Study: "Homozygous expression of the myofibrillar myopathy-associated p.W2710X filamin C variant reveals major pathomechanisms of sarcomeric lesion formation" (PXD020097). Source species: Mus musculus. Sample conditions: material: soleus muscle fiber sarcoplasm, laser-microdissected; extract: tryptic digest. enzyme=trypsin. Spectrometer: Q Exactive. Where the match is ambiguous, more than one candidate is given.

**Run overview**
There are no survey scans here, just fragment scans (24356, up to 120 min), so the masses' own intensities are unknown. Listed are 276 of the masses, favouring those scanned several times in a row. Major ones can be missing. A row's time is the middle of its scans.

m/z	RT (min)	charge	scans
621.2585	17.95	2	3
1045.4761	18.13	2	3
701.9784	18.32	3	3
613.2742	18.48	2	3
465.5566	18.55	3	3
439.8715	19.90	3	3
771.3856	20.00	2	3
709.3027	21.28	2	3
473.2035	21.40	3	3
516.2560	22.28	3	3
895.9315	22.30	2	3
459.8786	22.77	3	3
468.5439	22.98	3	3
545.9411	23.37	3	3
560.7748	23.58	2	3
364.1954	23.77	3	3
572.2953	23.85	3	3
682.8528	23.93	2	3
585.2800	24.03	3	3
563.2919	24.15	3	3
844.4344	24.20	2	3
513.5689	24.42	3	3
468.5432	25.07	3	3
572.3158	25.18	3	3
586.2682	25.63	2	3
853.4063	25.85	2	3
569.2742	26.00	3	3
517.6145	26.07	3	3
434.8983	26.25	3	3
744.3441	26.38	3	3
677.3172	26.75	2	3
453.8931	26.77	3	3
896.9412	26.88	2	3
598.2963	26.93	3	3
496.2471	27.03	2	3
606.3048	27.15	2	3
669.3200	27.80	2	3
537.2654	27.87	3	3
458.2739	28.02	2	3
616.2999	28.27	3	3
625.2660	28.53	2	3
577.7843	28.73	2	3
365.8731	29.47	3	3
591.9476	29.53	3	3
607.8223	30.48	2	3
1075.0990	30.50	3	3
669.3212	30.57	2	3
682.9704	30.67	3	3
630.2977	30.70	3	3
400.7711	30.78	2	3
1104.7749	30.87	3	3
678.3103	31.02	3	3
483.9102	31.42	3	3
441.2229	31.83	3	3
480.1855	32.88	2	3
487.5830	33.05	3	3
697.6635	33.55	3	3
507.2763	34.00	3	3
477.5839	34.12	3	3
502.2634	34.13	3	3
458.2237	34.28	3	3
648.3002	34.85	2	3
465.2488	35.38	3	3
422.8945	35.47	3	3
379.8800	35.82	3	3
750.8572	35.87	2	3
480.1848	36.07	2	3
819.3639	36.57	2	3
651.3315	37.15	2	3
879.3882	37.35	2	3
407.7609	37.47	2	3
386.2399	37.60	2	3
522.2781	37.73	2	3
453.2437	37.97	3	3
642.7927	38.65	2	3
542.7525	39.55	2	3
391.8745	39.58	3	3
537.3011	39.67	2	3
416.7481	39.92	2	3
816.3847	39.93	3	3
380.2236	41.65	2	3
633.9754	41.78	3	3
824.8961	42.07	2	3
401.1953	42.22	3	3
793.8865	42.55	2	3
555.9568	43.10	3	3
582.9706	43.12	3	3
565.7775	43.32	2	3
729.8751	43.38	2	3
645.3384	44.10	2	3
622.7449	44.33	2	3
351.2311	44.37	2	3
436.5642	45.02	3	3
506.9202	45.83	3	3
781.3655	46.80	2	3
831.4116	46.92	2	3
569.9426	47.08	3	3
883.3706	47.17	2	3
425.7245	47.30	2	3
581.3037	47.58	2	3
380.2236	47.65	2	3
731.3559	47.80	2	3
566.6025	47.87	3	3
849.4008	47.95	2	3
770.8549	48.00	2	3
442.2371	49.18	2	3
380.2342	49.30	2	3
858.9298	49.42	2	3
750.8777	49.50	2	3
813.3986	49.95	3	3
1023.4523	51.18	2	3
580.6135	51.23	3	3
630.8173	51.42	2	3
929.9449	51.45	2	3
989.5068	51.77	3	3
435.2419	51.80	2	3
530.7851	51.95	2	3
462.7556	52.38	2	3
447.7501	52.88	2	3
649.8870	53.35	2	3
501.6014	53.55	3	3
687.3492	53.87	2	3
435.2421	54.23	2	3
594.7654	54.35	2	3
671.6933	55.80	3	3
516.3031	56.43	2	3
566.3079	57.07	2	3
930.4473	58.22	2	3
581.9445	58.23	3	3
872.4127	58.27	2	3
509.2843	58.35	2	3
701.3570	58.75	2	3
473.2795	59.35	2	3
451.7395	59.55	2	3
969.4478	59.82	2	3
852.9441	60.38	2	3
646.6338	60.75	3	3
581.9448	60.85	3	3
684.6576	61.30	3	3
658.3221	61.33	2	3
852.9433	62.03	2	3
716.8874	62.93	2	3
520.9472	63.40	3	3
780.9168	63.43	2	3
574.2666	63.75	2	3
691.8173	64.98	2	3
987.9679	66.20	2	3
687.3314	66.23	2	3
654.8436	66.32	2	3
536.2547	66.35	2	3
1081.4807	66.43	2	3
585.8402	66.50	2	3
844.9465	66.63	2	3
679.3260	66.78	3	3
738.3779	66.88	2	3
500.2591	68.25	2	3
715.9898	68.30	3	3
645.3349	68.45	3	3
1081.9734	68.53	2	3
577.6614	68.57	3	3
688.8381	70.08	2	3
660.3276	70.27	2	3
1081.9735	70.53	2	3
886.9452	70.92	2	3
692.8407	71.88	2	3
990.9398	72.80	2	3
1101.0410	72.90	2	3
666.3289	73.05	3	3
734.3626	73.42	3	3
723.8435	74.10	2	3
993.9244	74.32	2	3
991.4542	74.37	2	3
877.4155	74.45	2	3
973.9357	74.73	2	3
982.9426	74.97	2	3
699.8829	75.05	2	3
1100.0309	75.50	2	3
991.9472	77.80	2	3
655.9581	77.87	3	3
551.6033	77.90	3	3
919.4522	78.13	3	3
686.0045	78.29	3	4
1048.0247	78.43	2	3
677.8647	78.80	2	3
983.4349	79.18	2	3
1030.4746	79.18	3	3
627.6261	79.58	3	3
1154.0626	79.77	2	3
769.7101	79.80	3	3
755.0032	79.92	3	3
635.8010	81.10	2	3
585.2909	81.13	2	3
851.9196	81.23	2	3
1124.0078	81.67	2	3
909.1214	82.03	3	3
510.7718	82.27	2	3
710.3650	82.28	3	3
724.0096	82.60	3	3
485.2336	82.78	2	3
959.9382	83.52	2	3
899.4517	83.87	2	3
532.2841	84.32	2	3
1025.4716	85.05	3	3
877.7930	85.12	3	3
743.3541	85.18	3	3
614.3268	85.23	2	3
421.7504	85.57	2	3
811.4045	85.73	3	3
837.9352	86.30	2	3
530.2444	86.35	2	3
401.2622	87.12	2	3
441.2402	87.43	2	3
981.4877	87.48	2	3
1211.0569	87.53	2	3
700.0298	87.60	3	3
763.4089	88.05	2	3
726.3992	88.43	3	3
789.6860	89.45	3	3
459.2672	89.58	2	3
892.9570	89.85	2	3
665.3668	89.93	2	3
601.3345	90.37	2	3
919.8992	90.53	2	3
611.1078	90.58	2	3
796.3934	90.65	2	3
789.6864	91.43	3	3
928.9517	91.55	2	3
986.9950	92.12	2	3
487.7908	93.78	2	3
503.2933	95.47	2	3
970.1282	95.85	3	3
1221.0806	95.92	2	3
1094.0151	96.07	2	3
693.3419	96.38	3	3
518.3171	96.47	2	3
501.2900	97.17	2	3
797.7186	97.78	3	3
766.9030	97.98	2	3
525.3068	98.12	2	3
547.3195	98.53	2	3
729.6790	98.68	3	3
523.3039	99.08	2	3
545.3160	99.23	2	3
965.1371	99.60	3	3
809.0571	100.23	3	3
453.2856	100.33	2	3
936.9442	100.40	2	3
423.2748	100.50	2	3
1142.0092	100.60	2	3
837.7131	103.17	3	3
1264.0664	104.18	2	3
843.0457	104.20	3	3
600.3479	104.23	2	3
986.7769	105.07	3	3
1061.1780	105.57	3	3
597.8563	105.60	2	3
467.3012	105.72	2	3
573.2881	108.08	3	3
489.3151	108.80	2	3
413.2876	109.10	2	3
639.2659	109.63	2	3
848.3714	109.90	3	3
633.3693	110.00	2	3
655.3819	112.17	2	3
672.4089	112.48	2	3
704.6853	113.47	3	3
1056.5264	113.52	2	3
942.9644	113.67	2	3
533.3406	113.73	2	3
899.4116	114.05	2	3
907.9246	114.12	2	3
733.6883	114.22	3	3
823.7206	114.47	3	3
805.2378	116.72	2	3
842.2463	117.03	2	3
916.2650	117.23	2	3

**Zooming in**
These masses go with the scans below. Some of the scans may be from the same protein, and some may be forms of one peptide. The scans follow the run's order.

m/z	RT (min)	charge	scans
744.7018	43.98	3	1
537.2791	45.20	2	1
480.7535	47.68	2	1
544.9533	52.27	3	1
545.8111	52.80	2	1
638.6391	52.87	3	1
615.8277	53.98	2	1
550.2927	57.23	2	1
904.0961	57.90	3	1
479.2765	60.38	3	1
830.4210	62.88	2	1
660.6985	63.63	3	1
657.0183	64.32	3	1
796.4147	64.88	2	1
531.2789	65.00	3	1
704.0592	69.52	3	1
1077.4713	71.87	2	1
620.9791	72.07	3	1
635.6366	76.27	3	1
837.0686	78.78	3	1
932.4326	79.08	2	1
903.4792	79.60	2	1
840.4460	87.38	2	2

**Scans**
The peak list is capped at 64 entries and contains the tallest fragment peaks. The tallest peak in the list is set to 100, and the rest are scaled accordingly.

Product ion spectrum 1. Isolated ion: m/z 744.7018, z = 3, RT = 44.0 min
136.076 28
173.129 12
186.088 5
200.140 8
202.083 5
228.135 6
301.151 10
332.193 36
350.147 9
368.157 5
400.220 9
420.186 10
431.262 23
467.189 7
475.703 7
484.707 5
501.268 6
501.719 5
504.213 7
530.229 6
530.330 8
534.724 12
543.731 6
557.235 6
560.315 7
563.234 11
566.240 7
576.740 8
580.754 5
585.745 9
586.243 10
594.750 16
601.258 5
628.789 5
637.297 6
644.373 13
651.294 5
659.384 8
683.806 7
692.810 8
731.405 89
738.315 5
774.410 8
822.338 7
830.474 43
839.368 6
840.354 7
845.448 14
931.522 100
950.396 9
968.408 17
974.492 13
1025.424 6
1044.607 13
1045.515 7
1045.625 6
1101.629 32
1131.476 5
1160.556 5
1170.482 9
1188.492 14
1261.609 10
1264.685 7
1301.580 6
Peptide: ETHKDDGGQYGITVSNVVGQK
Estimated confidence: 0.99
Other possibilities: none
Identified fragments:
136.076 28 imm Y
173.129 12 unassigned
186.088 5 int. GQ
200.140 8 unassigned
202.083 5 int. SN
228.135 6 unassigned
301.151 10 int. VSN
332.193 36 y3
350.147 9 b3-18
368.157 5 b3
400.220 9 int. VSNV
420.186 10 unassigned
431.262 23 y4
467.189 7 unassigned
475.703 7 b9-18(2+)
484.707 5 b9(2+)
501.268 6 unassigned
501.719 5 unassigned
504.213 7 unassigned
530.229 6 unassigned
530.330 8 y5
534.724 12 unassigned
543.731 6 unassigned
557.235 6 b10-18(2+)
560.315 7 unassigned
563.234 11 unassigned
566.240 7 b10(2+)
576.740 8 unassigned
580.754 5 unassigned
585.745 9 b11-18(2+)
586.243 10 b11-18(2+) iso1
594.750 16 b11(2+)
601.258 5 unassigned
628.789 5 unassigned
637.297 6 unassigned
644.373 13 y6
651.294 5 b12(2+)
659.384 8 unassigned
683.806 7 unassigned
692.810 8 b13-18(2+)
731.405 89 y7
738.315 5 unassigned
774.410 8 unassigned
822.338 7 b8-18
830.474 43 y8
839.368 6 unassigned
840.354 7 b8
845.448 14 unassigned
931.522 100 y9
950.396 9 b9-18
968.408 17 b9
974.492 13 unassigned
1025.424 6 unassigned
1044.607 13 y10
1045.515 7 unassigned
1045.625 6 unassigned
1101.629 32 y11
1131.476 5 b10
1160.556 5 unassigned
1170.482 9 b11-18
1188.492 14 b11
1261.609 10 unassigned
1264.685 7 y12
1301.580 6 b12

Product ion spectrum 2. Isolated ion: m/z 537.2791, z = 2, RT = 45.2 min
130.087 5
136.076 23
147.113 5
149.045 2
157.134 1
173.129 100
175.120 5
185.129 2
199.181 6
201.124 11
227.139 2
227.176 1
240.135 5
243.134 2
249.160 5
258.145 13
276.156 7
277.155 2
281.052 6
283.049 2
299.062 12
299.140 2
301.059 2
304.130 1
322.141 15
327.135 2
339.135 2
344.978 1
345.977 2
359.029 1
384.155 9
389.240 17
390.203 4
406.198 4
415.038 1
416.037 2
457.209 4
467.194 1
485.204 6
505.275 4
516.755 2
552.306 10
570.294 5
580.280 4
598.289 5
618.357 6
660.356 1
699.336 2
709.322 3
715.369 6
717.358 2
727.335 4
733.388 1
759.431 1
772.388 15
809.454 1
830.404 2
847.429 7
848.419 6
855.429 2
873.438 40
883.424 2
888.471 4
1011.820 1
Peptide: SITGYYLEK
Estimated confidence: 0.99
Other possibilities: none
Identified fragments:
130.087 5 y1-17
136.076 23 imm Y
147.113 5 y1
149.045 2 unassigned
157.134 1 unassigned
173.129 100 a2
175.120 5 unassigned
185.129 2 unassigned
199.181 6 unassigned
201.124 11 b2
227.139 2 unassigned
227.176 1 unassigned
240.135 5 unassigned
243.134 2 int. LE
249.160 5 int. YL-28
258.145 13 y2-18
276.156 7 y2
277.155 2 int. YL
281.052 6 unassigned
283.049 2 unassigned
299.062 12 unassigned
299.140 2 int. YY-28
301.059 2 unassigned
304.130 1 int. TGY-18
322.141 15 int. TGY
327.135 2 int. YY
339.135 2 unassigned
344.978 1 unassigned
345.977 2 unassigned
359.029 1 unassigned
384.155 9 int. GYY
389.240 17 y3
390.203 4 unassigned
406.198 4 int. YLE
415.038 1 unassigned
416.037 2 unassigned
457.209 4 unassigned
467.194 1 unassigned
485.204 6 int. TGYY
505.275 4 unassigned
516.755 2 unassigned
552.306 10 y4
570.294 5 unassigned
580.280 4 unassigned
598.289 5 unassigned
618.357 6 unassigned
660.356 1 unassigned
699.336 2 unassigned
709.322 3 unassigned
715.369 6 y5
717.358 2 unassigned
727.335 4 unassigned
733.388 1 unassigned
759.431 1 unassigned
772.388 15 y6
809.454 1 unassigned
830.404 2 unassigned
847.429 7 unassigned
848.419 6 unassigned
855.429 2 y7-18
873.438 40 y7
883.424 2 unassigned
888.471 4 unassigned
1011.820 1 unassigned

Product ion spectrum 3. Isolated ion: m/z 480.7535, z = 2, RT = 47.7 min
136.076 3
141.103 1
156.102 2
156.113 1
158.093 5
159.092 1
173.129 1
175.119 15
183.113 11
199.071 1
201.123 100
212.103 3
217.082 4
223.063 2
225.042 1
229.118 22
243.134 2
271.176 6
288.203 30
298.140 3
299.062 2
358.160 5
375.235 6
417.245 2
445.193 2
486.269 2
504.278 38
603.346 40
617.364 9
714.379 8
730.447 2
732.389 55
Peptide: DLEVSEIR
Estimated confidence: 0.99
Other possibilities: none
Identified fragments:
136.076 3 unassigned
141.103 1 unassigned
156.102 2 unassigned
156.113 1 unassigned
158.093 5 y1-17
159.092 1 unassigned
173.129 1 unassigned
175.119 15 y1
183.113 11 unassigned
199.071 1 int. SE-18
201.123 100 a2
212.103 3 unassigned
217.082 4 int. SE
223.063 2 unassigned
225.042 1 unassigned
229.118 22 b2
243.134 2 int. LE
271.176 6 y2-17
288.203 30 y2
298.140 3 unassigned
299.062 2 unassigned
358.160 5 b3
375.235 6 unassigned
417.245 2 y3
445.193 2 int. EVSE
486.269 2 y4-18
504.278 38 y4
603.346 40 y5
617.364 9 unassigned
714.379 8 y6-18
730.447 2 unassigned
732.389 55 y6

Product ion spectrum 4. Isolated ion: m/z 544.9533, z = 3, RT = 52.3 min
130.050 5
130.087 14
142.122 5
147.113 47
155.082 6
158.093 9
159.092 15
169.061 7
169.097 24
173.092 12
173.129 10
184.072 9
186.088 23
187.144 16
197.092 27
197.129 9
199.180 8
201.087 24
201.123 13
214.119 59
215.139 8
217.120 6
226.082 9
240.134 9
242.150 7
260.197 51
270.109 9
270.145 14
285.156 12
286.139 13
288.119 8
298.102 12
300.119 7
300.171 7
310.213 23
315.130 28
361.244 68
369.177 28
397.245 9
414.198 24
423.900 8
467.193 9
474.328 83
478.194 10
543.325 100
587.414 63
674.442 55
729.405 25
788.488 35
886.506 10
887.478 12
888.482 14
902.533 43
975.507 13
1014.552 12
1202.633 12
Peptide: VNAESTENNSLLTIK
Estimated confidence: 0.99
Other possibilities: none
Identified fragments:
130.050 5 unassigned
130.087 14 y1-17
142.122 5 unassigned
147.113 47 y1
155.082 6 unassigned
158.093 9 int. NA-28
159.092 15 unassigned
169.061 7 unassigned
169.097 24 unassigned
173.092 12 int. AE-28
173.129 10 int. SL-28
184.072 9 unassigned
186.088 23 int. NA
187.144 16 int. LT-28
197.092 27 b2-17
197.129 9 int. LT-18
199.180 8 unassigned
201.087 24 int. AE
201.123 13 int. SL
214.119 59 b2
215.139 8 int. LT
217.120 6 unassigned
226.082 9 unassigned
240.134 9 unassigned
242.150 7 unassigned
260.197 51 y2
270.109 9 int. AES-18
270.145 14 unassigned
285.156 12 b3
286.139 13 unassigned
288.119 8 int. AES
298.102 12 unassigned
300.119 7 unassigned
300.171 7 unassigned
310.213 23 unassigned
315.130 28 int. NAE
361.244 68 y3
369.177 28 unassigned
397.245 9 unassigned
414.198 24 b4
423.900 8 unassigned
467.193 9 unassigned
474.328 83 y4
478.194 10 unassigned
543.325 100 unassigned
587.414 63 y5
674.442 55 y6
729.405 25 unassigned
788.488 35 y7
886.506 10 unassigned
887.478 12 unassigned
888.482 14 unassigned
902.533 43 y8
975.507 13 unassigned
1014.552 12 y9-17
1202.633 12 y11-17

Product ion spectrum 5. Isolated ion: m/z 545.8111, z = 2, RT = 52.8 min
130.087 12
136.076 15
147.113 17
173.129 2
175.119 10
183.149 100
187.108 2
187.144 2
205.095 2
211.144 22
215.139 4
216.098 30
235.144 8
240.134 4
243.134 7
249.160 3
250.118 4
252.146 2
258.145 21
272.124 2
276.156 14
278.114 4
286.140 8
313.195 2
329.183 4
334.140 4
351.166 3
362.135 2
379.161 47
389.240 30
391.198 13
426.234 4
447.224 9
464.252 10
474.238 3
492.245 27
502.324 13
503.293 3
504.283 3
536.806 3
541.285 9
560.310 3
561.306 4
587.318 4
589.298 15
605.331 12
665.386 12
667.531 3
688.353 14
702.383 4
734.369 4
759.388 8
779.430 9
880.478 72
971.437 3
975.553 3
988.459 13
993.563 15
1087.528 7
Peptide: PITNYILEK
Estimated confidence: 0.99
Other possibilities: none
Identified fragments:
130.087 12 y1-17
136.076 15 imm Y
147.113 17 y1
173.129 2 unassigned
175.119 10 unassigned
183.149 100 a2
187.108 2 unassigned
187.144 2 int. IT-28
205.095 2 unassigned
211.144 22 b2
215.139 4 int. IT
216.098 30 int. TN
235.144 8 unassigned
240.134 4 unassigned
243.134 7 int. LE
249.160 3 unassigned
250.118 4 int. NY-28
252.146 2 unassigned
258.145 21 y2-18
272.124 2 unassigned
276.156 14 y2
278.114 4 int. NY
286.140 8 unassigned
313.195 2 unassigned
329.183 4 int. ITN
334.140 4 unassigned
351.166 3 unassigned
362.135 2 unassigned
379.161 47 int. TNY
389.240 30 y3
391.198 13 int. NYI
426.234 4 b4
447.224 9 unassigned
464.252 10 unassigned
474.238 3 unassigned
492.245 27 int. ITNY
502.324 13 y4
503.293 3 unassigned
504.283 3 int. NYIL
536.806 3 p-18(2+)
541.285 9 unassigned
560.310 3 unassigned
561.306 4 a5
587.318 4 unassigned
589.298 15 b5
605.331 12 unassigned
665.386 12 y5
667.531 3 unassigned
688.353 14 unassigned
702.383 4 b6
734.369 4 unassigned
759.388 8 unassigned
779.430 9 y6
880.478 72 y7
971.437 3 unassigned
975.553 3 y8-18
988.459 13 unassigned
993.563 15 y8
1087.528 7 unassigned

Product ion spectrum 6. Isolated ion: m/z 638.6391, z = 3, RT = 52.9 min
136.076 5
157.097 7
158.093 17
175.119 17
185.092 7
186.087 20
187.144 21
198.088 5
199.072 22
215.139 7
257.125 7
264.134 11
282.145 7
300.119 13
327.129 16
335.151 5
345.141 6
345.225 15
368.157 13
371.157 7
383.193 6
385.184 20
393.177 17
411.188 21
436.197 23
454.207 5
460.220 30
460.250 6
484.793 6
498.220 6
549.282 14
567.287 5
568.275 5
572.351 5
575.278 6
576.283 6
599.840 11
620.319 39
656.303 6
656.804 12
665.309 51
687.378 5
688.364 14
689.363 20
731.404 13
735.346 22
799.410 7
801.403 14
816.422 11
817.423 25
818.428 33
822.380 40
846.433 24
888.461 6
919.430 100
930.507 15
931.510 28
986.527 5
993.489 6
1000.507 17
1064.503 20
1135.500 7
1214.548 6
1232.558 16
Peptide: NAAGAISPPSEPSDAITC(+57.02)R
Estimated confidence: 0.99
Other possibilities: none
Identified fragments:
136.076 5 unassigned
157.097 7 int. SP-28
158.093 17 a2
175.119 17 y1
185.092 7 int. SP
186.087 20 b2
187.144 21 int. IT-28
198.088 5 unassigned
199.072 22 unassigned
215.139 7 int. IT
257.125 7 b3
264.134 11 int. SPP-18
282.145 7 int. SPP
300.119 13 int. PSD
327.129 16 unassigned
335.151 5 y2
345.141 6 unassigned
345.225 15 unassigned
368.157 13 b5-17
371.157 7 int. PSDA
383.193 6 unassigned
385.184 20 b5
393.177 17 unassigned
411.188 21 int. PPSE
436.197 23 y3
454.207 5 unassigned
460.220 30 y8(2+)
460.250 6 unassigned
484.793 6 unassigned
498.220 6 int. PSEPS
549.282 14 y4
567.287 5 b7-18
568.275 5 b7-17
572.351 5 unassigned
575.278 6 unassigned
576.283 6 unassigned
599.840 11 unassigned
620.319 39 y5
656.303 6 y12-18(2+)
656.804 12 unassigned
665.309 51 y12(2+)
687.378 5 unassigned
688.364 14 unassigned
689.363 20 unassigned
731.404 13 unassigned
735.346 22 y6
799.410 7 unassigned
801.403 14 unassigned
816.422 11 unassigned
817.423 25 unassigned
818.428 33 unassigned
822.380 40 y7
846.433 24 unassigned
888.461 6 unassigned
919.430 100 y8
930.507 15 unassigned
931.510 28 unassigned
986.527 5 unassigned
993.489 6 unassigned
1000.507 17 unassigned
1064.503 20 unassigned
1135.500 7 y10
1214.548 6 y11-18
1232.558 16 y11

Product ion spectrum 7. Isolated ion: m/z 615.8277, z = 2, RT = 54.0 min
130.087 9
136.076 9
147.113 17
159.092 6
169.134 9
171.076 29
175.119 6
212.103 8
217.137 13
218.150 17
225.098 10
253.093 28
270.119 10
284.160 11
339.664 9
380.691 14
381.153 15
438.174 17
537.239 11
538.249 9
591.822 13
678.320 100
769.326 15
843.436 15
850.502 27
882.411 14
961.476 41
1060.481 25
Peptide: (+27.99)-SHQGVYSLLAK
Estimated confidence: 0.85
Other possibilities: none
Identified fragments:
130.087 9 y1-17
136.076 9 imm Y
147.113 17 y1
159.092 6 unassigned
169.134 9 unassigned
171.076 29 unassigned
175.119 6 unassigned
212.103 8 unassigned
217.137 13 unassigned
218.150 17 y2
225.098 10 a2
253.093 28 b2
270.119 10 unassigned
284.160 11 unassigned
339.664 9 unassigned
380.691 14 unassigned
381.153 15 b3
438.174 17 b4
537.239 11 b5
538.249 9 unassigned
591.822 13 unassigned
678.320 100 unassigned
769.326 15 b7-18
843.436 15 unassigned
850.502 27 y8
882.411 14 b8-18
961.476 41 unassigned
1060.481 25 unassigned

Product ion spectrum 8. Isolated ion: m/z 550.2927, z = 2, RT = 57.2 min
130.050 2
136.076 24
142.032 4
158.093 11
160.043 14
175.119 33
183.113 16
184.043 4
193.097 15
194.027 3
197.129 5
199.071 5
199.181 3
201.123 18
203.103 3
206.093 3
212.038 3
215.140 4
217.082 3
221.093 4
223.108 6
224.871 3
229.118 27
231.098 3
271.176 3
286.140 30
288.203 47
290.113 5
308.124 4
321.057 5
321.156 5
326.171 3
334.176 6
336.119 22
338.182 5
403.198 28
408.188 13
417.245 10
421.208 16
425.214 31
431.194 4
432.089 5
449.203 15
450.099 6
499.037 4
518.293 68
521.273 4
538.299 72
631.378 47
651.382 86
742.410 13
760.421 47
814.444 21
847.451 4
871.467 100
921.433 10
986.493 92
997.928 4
Peptide: IDGYIISYR
Estimated confidence: 0.99
Other possibilities: none
Identified fragments:
130.050 2 unassigned
136.076 24 imm Y
142.032 4 unassigned
158.093 11 y1-17
160.043 14 unassigned
175.119 33 y1
183.113 16 unassigned
184.043 4 unassigned
193.097 15 int. GY-28
194.027 3 unassigned
197.129 5 unassigned
199.071 5 unassigned
199.181 3 unassigned
201.123 18 a2
203.103 3 unassigned
206.093 3 unassigned
212.038 3 unassigned
215.140 4 unassigned
217.082 3 unassigned
221.093 4 int. GY
223.108 6 unassigned
224.871 3 unassigned
229.118 27 b2
231.098 3 unassigned
271.176 3 unassigned
286.140 30 b3
288.203 47 unassigned
290.113 5 unassigned
308.124 4 unassigned
321.057 5 unassigned
321.156 5 y2-17
326.171 3 unassigned
334.176 6 int. GYI
336.119 22 int. DGY
338.182 5 y2
403.198 28 unassigned
408.188 13 y3-17
417.245 10 unassigned
421.208 16 a4
425.214 31 y3
431.194 4 b4-18
432.089 5 unassigned
449.203 15 b4
450.099 6 unassigned
499.037 4 unassigned
518.293 68 unassigned
521.273 4 y4-17
538.299 72 y4
631.378 47 unassigned
651.382 86 y5
742.410 13 unassigned
760.421 47 unassigned
814.444 21 y6
847.451 4 unassigned
871.467 100 y7
921.433 10 unassigned
986.493 92 y8
997.928 4 unassigned

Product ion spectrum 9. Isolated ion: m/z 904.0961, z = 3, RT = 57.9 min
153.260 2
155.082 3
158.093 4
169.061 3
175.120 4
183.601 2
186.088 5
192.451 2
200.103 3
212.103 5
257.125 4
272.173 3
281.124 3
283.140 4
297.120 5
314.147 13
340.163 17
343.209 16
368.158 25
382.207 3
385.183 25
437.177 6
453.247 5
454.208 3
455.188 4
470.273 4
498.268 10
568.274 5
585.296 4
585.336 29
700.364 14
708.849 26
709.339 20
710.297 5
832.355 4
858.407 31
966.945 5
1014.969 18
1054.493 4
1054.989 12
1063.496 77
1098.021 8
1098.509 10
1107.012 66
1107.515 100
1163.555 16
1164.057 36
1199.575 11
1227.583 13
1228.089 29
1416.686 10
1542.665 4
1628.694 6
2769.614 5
Relative to scan 6, the neutral mass is about 796.37 Da heavier. Shared peaks include scan 6's b2, b3, b5 and y1. Shifted by that mass, divided by the ion's charge: that scan's y5 to 1416.686 (y12 here), y8(2+) to 858.407 (y15(2+) here).
Peptide: NAAGAISPPSEPSDAITC(+57.02)RDDLEAPR
Estimated confidence: 0.99
Other possibilities: none
Identified fragments:
153.260 2 unassigned
155.082 3 unassigned
158.093 4 a2
169.061 3 b2-17
175.120 4 y1
183.601 2 unassigned
186.088 5 b2
192.451 2 unassigned
200.103 3 int. AAG
212.103 5 unassigned
257.125 4 b3
272.173 3 y2
281.124 3 unassigned
283.140 4 unassigned
297.120 5 b4-17
314.147 13 b4
340.163 17 unassigned
343.209 16 y3
368.158 25 b5-17
382.207 3 unassigned
385.183 25 b5
437.177 6 unassigned
453.247 5 unassigned
454.208 3 unassigned
455.188 4 unassigned
470.273 4 a6
498.268 10 b6
568.274 5 b7-17
585.296 4 b7
585.336 29 y5
700.364 14 y6
708.849 26 y12(2+)
709.339 20 unassigned
710.297 5 unassigned
832.355 4 unassigned
858.407 31 y15(2+)
966.945 5 unassigned
1014.969 18 y18(2+)
1054.493 4 y19-18(2+)
1054.989 12 y19-17(2+)
1063.496 77 unassigned
1098.021 8 unassigned
1098.509 10 y20-17(2+)
1107.012 66 y20(2+)
1107.515 100 y20(2+) iso1
1163.555 16 y21(2+)
1164.057 36 y21(2+) iso1
1199.575 11 unassigned
1227.583 13 y23(2+)
1228.089 29 y23(2+) iso1
1416.686 10 y12
1542.665 4 unassigned
1628.694 6 unassigned
2769.614 5 unassigned

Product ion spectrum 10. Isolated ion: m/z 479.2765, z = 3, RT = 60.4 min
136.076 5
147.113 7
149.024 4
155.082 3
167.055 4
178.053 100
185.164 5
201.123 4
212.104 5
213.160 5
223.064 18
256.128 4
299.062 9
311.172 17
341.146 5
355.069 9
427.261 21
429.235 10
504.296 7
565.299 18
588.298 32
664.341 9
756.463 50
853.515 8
Peptide: VLDTPGPPVNVTVK
Estimated confidence: 0.90
Other possibilities: none
Identified fragments:
136.076 5 unassigned
147.113 7 y1
149.024 4 unassigned
155.082 3 unassigned
167.055 4 unassigned
178.053 100 unassigned
185.164 5 a2
201.123 4 unassigned
212.104 5 unassigned
213.160 5 b2
223.064 18 unassigned
256.128 4 int. TPG
299.062 9 unassigned
311.172 17 int. PVN
341.146 5 unassigned
355.069 9 unassigned
427.261 21 y8(2+)
429.235 10 b4
504.296 7 y10(2+)
565.299 18 b6-18
588.298 32 unassigned
664.341 9 unassigned
756.463 50 y7
853.515 8 y8

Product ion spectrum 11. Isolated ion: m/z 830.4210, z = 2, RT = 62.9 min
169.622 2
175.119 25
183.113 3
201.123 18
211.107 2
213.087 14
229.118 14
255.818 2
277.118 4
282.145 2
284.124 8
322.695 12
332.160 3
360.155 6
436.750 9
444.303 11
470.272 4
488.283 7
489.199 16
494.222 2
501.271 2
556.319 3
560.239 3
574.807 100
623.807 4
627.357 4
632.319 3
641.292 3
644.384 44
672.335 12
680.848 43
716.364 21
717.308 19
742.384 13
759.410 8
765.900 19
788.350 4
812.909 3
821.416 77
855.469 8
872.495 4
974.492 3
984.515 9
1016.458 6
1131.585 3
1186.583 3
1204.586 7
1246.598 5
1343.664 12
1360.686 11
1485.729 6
Peptide: EVAPDFELDAELRR
Estimated confidence: 0.99
Other possibilities: none
Identified fragments:
169.622 2 unassigned
175.119 25 y1
183.113 3 unassigned
201.123 18 a2
211.107 2 b2-18
213.087 14 int. PD
229.118 14 b2
255.818 2 unassigned
277.118 4 int. FE
282.145 2 b3-18
284.124 8 int. APD
322.695 12 unassigned
332.160 3 unassigned
360.155 6 int. PDF
436.750 9 y7(2+)
444.303 11 y3
470.272 4 int. AELR
488.283 7 unassigned
489.199 16 int. PDFE
494.222 2 b5-18
501.271 2 y8(2+)
556.319 3 y4-17
560.239 3 unassigned
574.807 100 y9(2+)
623.807 4 y10-17(2+)
627.357 4 y5-17
632.319 3 y10(2+)
641.292 3 b6-18
644.384 44 y5
672.335 12 y11-17(2+)
680.848 43 y11(2+)
716.364 21 y12(2+)
717.308 19 int. PDFELD
742.384 13 y6-17
759.410 8 y6
765.900 19 y13(2+)
788.350 4 b7
812.909 3 unassigned
821.416 77 p-18(2+)
855.469 8 y7-17
872.495 4 y7
974.492 3 unassigned
984.515 9 y8-17
1016.458 6 b9
1131.585 3 y9-17
1186.583 3 unassigned
1204.586 7 unassigned
1246.598 5 y10-17
1343.664 12 y11-17
1360.686 11 y11
1485.729 6 b13

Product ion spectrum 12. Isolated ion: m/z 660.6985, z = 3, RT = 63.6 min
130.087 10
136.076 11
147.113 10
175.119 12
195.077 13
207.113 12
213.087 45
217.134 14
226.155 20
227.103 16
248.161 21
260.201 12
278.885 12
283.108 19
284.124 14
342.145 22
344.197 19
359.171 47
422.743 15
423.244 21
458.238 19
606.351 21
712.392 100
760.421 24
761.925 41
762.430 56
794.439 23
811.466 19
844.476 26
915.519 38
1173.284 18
Peptide: NPFVVPDAPKAPEVTAVTK
Estimated confidence: 0.90
Other possibilities: none
Identified fragments:
130.087 10 y1-17
136.076 11 unassigned
147.113 10 y1
175.119 12 unassigned
195.077 13 b2-17
207.113 12 unassigned
213.087 45 int. PD
217.134 14 unassigned
226.155 20 int. PK
227.103 16 int. PE
248.161 21 y2
260.201 12 unassigned
278.885 12 unassigned
283.108 19 unassigned
284.124 14 int. PDA
342.145 22 b3-17
344.197 19 int. PFV
359.171 47 b3
422.743 15 y8(2+)
423.244 21 unassigned
458.238 19 b4
606.351 21 y12(2+)
712.392 100 y14(2+)
760.421 24 unassigned
761.925 41 y15(2+)
762.430 56 y15(2+) iso1
794.439 23 unassigned
811.466 19 y16(2+)
844.476 26 y8
915.519 38 y9
1173.284 18 unassigned

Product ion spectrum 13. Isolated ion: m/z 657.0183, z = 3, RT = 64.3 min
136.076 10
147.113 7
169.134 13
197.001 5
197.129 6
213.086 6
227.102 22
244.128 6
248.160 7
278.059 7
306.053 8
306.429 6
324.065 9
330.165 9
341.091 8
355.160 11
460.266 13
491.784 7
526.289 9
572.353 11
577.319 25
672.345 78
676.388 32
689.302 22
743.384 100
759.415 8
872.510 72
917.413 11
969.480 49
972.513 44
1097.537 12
Peptide: (+57.02)-FRVPDAPEQPVVTEVTK
Estimated confidence: 0.70
Other possibilities: none
Identified fragments:
136.076 10 unassigned
147.113 7 y1
169.134 13 int. VP-28
197.001 5 unassigned
197.129 6 int. VP
213.086 6 int. PD
227.102 22 int. PE
244.128 6 unassigned
248.160 7 y2
278.059 7 unassigned
306.053 8 unassigned
306.429 6 unassigned
324.065 9 unassigned
330.165 9 int. VTE
341.091 8 unassigned
355.160 11 int. PEQ
460.266 13 b3
491.784 7 y9-18(2+)
526.289 9 int. PVVTE
572.353 11 unassigned
577.319 25 y5
672.345 78 b5
676.388 32 y6
689.302 22 unassigned
743.384 100 b6
759.415 8 unassigned
872.510 72 y8
917.413 11 unassigned
969.480 49 b8
972.513 44 unassigned
1097.537 12 b9

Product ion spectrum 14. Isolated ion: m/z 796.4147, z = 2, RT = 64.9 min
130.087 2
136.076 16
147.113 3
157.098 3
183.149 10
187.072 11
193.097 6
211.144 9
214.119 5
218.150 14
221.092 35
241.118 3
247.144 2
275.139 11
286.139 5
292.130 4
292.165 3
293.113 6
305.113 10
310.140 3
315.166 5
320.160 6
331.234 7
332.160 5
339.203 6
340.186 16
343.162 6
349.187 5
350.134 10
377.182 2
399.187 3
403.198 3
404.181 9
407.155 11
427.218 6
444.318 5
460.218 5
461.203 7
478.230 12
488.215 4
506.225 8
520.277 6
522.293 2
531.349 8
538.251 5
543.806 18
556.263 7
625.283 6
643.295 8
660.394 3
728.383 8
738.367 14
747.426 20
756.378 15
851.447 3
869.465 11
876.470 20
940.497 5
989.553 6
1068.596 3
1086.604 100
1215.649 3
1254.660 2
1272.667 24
Peptide: YGVGEPLESESLIAK
Estimated confidence: 0.99
Other possibilities: none
Identified fragments:
130.087 2 y1-17
136.076 16 imm Y
147.113 3 y1
157.098 3 int. GV
183.149 10 int. PL-28
187.072 11 int. GE
193.097 6 a2
211.144 9 int. PL
214.119 5 int. GVG
218.150 14 y2
221.092 35 b2
241.118 3 unassigned
247.144 2 unassigned
275.139 11 unassigned
286.139 5 int. VGE
292.130 4 unassigned
292.165 3 a3
293.113 6 unassigned
305.113 10 unassigned
310.140 3 unassigned
315.166 5 unassigned
320.160 6 b3
331.234 7 y3
332.160 5 unassigned
339.203 6 unassigned
340.186 16 int. EPL
343.162 6 int. GVGE
349.187 5 a4
350.134 10 unassigned
377.182 2 b4
399.187 3 unassigned
403.198 3 unassigned
404.181 9 unassigned
407.155 11 unassigned
427.218 6 int. PLES
444.318 5 y4
460.218 5 unassigned
461.203 7 unassigned
478.230 12 a5
488.215 4 b5-18
506.225 8 b5
520.277 6 unassigned
522.293 2 unassigned
531.349 8 y5
538.251 5 unassigned
543.806 18 y10(2+)
556.263 7 int. PLESE
625.283 6 unassigned
643.295 8 int. PLESES
660.394 3 y6
728.383 8 unassigned
738.367 14 unassigned
747.426 20 y7
756.378 15 unassigned
851.447 3 unassigned
869.465 11 unassigned
876.470 20 y8
940.497 5 unassigned
989.553 6 y9
1068.596 3 y10-18
1086.604 100 y10
1215.649 3 y11
1254.660 2 y12-18
1272.667 24 y12

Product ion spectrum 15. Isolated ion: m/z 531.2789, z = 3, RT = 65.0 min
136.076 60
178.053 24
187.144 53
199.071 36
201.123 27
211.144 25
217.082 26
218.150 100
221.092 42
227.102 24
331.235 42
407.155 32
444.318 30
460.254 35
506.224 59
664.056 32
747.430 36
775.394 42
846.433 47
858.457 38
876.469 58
Same neutral mass as scan 14, at another charge and at about the same time. Recurring here: that scan's b2, b5, y2, y3, y4, y7 and y8.
Peptide: YGVGEPLESESLIAK
Estimated confidence: 0.99
Other possibilities: none
Identified fragments:
136.076 60 imm Y
178.053 24 unassigned
187.144 53 unassigned
199.071 36 int. ES-18
201.123 27 y2-17
211.144 25 int. PL
217.082 26 int. ES
218.150 100 y2
221.092 42 b2
227.102 24 int. EP
331.235 42 y3
407.155 32 unassigned
444.318 30 y4
460.254 35 unassigned
506.224 59 b5
664.056 32 unassigned
747.430 36 y7
775.394 42 unassigned
846.433 47 unassigned
858.457 38 y8-18
876.469 58 y8

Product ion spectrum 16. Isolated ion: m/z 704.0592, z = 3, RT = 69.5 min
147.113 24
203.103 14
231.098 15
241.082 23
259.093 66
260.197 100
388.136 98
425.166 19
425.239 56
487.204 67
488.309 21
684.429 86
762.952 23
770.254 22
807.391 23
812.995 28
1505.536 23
Peptide: (+27.99)-TEEVVVKEDLQKPVLDLK
Estimated confidence: 0.40
Other possibilities: none
Identified fragments:
147.113 24 y1
203.103 14 unassigned
231.098 15 a2
241.082 23 b2-18
259.093 66 b2
260.197 100 y2
388.136 98 b3
425.166 19 unassigned
425.239 56 int. PVLD
487.204 67 b4
488.309 21 y4
684.429 86 y6
762.952 23 y13(2+)
770.254 22 unassigned
807.391 23 unassigned
812.995 28 unassigned
1505.536 23 unassigned

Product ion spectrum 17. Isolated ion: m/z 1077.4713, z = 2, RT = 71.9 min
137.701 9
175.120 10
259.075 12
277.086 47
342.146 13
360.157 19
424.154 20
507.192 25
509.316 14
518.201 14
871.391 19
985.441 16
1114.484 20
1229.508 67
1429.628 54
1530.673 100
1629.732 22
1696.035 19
Peptide: M(+15.99)EFTVTSLDENQEYEFR
Estimated confidence: 0.99
Other possibilities: none
Identified fragments:
137.701 9 unassigned
175.120 10 y1
259.075 12 b2-18
277.086 47 b2
342.146 13 unassigned
360.157 19 b3-64
424.154 20 b3
507.192 25 b4-18
509.316 14 unassigned
518.201 14 unassigned
871.391 19 y6
985.441 16 y7
1114.484 20 y8
1229.508 67 y9
1429.628 54 y11
1530.673 100 y12
1629.732 22 y13
1696.035 19 unassigned

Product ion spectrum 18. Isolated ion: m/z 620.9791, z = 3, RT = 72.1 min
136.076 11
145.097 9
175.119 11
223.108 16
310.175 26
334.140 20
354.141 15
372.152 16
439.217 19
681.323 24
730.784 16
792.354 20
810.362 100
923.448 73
Peptide: ATSYTITSLIENQEYK
Estimated confidence: 0.90
Other possibilities: none
Identified fragments:
136.076 11 imm Y
145.097 9 a2
175.119 11 unassigned
223.108 16 unassigned
310.175 26 y2
334.140 20 unassigned
354.141 15 int. ENQ-18
372.152 16 int. ENQ
439.217 19 y3
681.323 24 y5
730.784 16 unassigned
792.354 20 y6-18
810.362 100 y6
923.448 73 y7

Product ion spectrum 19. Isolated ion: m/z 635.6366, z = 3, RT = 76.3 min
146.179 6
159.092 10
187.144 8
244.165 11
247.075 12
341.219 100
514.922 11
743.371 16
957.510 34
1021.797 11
Peptide: MDEVTADSVTLSWEPPK
Estimated confidence: 0.90
Other possibilities: none
Identified fragments:
146.179 6 unassigned
159.092 10 imm W
187.144 8 unassigned
244.165 11 y2
247.075 12 b2
341.219 100 y3
514.922 11 unassigned
743.371 16 y6
957.510 34 y8
1021.797 11 unassigned

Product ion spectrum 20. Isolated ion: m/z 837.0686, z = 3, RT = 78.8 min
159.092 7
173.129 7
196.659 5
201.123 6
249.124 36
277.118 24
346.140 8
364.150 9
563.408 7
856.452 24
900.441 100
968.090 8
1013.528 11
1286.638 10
Peptide: FESISADQMTLSWLPPKDDGGSK
Estimated confidence: 0.60
Other possibilities: none
Identified fragments:
159.092 7 imm W
173.129 7 int. SI-28
196.659 5 unassigned
201.123 6 int. SI
249.124 36 a2
277.118 24 b2
346.140 8 b3-18
364.150 9 b3
563.408 7 unassigned
856.452 24 unassigned
900.441 100 y9
968.090 8 unassigned
1013.528 11 y10
1286.638 10 y12

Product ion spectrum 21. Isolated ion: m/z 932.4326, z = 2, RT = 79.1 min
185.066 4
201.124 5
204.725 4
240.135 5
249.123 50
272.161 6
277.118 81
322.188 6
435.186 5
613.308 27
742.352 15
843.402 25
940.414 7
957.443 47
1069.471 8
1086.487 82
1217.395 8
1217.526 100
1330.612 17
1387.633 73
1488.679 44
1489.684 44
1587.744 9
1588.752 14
Peptide: FEVTGLMENTEYQFR
Estimated confidence: 0.99
Other possibilities: none
Identified fragments:
185.066 4 unassigned
201.124 5 int. VT
204.725 4 unassigned
240.135 5 unassigned
249.123 50 a2
272.161 6 int. TGL
277.118 81 b2
322.188 6 y2
435.186 5 unassigned
613.308 27 y4
742.352 15 y5
843.402 25 y6
940.414 7 y7-17
957.443 47 y7
1069.471 8 unassigned
1086.487 82 y8
1217.395 8 unassigned
1217.526 100 y9
1330.612 17 y10
1387.633 73 y11
1488.679 44 y12
1489.684 44 y12 iso1
1587.744 9 y13
1588.752 14 y13 iso1

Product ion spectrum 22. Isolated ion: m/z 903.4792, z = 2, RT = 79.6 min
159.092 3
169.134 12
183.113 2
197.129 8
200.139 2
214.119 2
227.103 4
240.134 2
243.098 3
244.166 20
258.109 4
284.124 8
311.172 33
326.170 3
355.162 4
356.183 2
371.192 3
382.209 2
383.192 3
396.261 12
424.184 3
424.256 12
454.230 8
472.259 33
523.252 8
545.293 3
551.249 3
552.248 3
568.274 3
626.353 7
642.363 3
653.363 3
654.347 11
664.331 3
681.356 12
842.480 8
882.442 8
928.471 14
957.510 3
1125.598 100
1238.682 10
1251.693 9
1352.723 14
Peptide: AGEPVNIPADVTGLPMPK
Estimated confidence: 0.99
Other possibilities: none
Identified fragments:
159.092 3 unassigned
169.134 12 int. PV-28
183.113 2 unassigned
197.129 8 int. PV
200.139 2 unassigned
214.119 2 int. VN
227.103 4 int. EP
240.134 2 unassigned
243.098 3 unassigned
244.166 20 y2
258.109 4 b3
284.124 8 int. GEP
311.172 33 int. PVN
326.170 3 int. EPV
355.162 4 b4
356.183 2 unassigned
371.192 3 unassigned
382.209 2 unassigned
383.192 3 int. GEPV
396.261 12 unassigned
424.184 3 unassigned
424.256 12 int. PVNI
454.230 8 b5
472.259 33 y4
523.252 8 unassigned
545.293 3 unassigned
551.249 3 b6-17
552.248 3 unassigned
568.274 3 b6
626.353 7 unassigned
642.363 3 y6
653.363 3 a7
654.347 11 unassigned
664.331 3 b7-17
681.356 12 b7
842.480 8 y8
882.442 8 unassigned
928.471 14 unassigned
957.510 3 y9
1125.598 100 y11
1238.682 10 y12
1251.693 9 unassigned
1352.723 14 y13

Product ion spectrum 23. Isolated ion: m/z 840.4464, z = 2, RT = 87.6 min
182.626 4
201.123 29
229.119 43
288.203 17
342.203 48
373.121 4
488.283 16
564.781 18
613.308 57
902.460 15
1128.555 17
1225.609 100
Peptide: DILIPPEGELDAELR
Estimated confidence: 0.99
Other possibilities: none
Identified fragments:
182.626 4 unassigned
201.123 29 a2
229.119 43 b2
288.203 17 y2
342.203 48 b3
373.121 4 unassigned
488.283 16 y4
564.781 18 y10(2+)
613.308 57 y11(2+)
902.460 15 y8
1128.555 17 y10
1225.609 100 y11

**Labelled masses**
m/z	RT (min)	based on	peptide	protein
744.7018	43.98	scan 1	ETHKDDGGQYGITVSNVVGQK	Ttn
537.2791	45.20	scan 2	SITGYYLEK	Ttn
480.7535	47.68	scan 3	DLEVSEIR	Ttn
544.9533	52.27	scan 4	VNAESTENNSLLTIK	Ttn
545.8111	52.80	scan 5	PITNYILEK	Ttn
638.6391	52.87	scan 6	NAAGAISPPSEPSDAITC(+57.02)R	Ttn
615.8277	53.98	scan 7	(+27.99)-SHQGVYSLLAK	Ttn
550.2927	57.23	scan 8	IDGYIISYR	Ttn
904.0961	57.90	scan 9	NAAGAISPPSEPSDAITC(+57.02)RDDLEAPR	Ttn
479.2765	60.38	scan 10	VLDTPGPPVNVTVK	Ttn
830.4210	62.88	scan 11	EVAPDFELDAELRR	Ttn
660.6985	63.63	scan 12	NPFVVPDAPKAPEVTAVTK	Ttn
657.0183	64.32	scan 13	(+57.02)-FRVPDAPEQPVVTEVTK (uncertain)	Ttn, if the peptide is right
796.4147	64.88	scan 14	YGVGEPLESESLIAK	Ttn
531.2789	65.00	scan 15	YGVGEPLESESLIAK	Ttn
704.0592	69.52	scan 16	(+27.99)-TEEVVVKEDLQKPVLDLK (only a guess)	Ttn, if the peptide is right
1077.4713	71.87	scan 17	M(+15.99)EFTVTSLDENQEYEFR	Ttn
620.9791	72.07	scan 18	ATSYTITSLIENQEYK	Ttn
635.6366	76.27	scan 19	MDEVTADSVTLSWEPPK	Ttn
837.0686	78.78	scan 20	FESISADQMTLSWLPPKDDGGSK (uncertain)	Ttn, if the peptide is right
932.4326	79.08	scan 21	FEVTGLMENTEYQFR	Ttn
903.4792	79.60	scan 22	AGEPVNIPADVTGLPMPK	Ttn
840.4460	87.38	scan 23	DILIPPEGELDAELR	Ttn

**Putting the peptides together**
- Scans 1, 2, 3, 4, 5, 6, 7, 8, 9, 10, 11, 12, 14, 15, 17, 18, 19, 21, 22 and 23: 19 peptides of Titin (Ttn, A2ASS6). These scans cover residues 17201-17218, 18377-18387, 18830-18838, 19104-19111, 20215-20223, 20349-20365, 20619-20627, 21438-21452, 21475-21489, 21572-21585, 22560-22573, 23224-23249, 23602-23617, 23983-23997, 24039-24055, 24506-24539 and 25080-25100 of its 35213 residues. Scans 13, 16 and 20 may belong here too.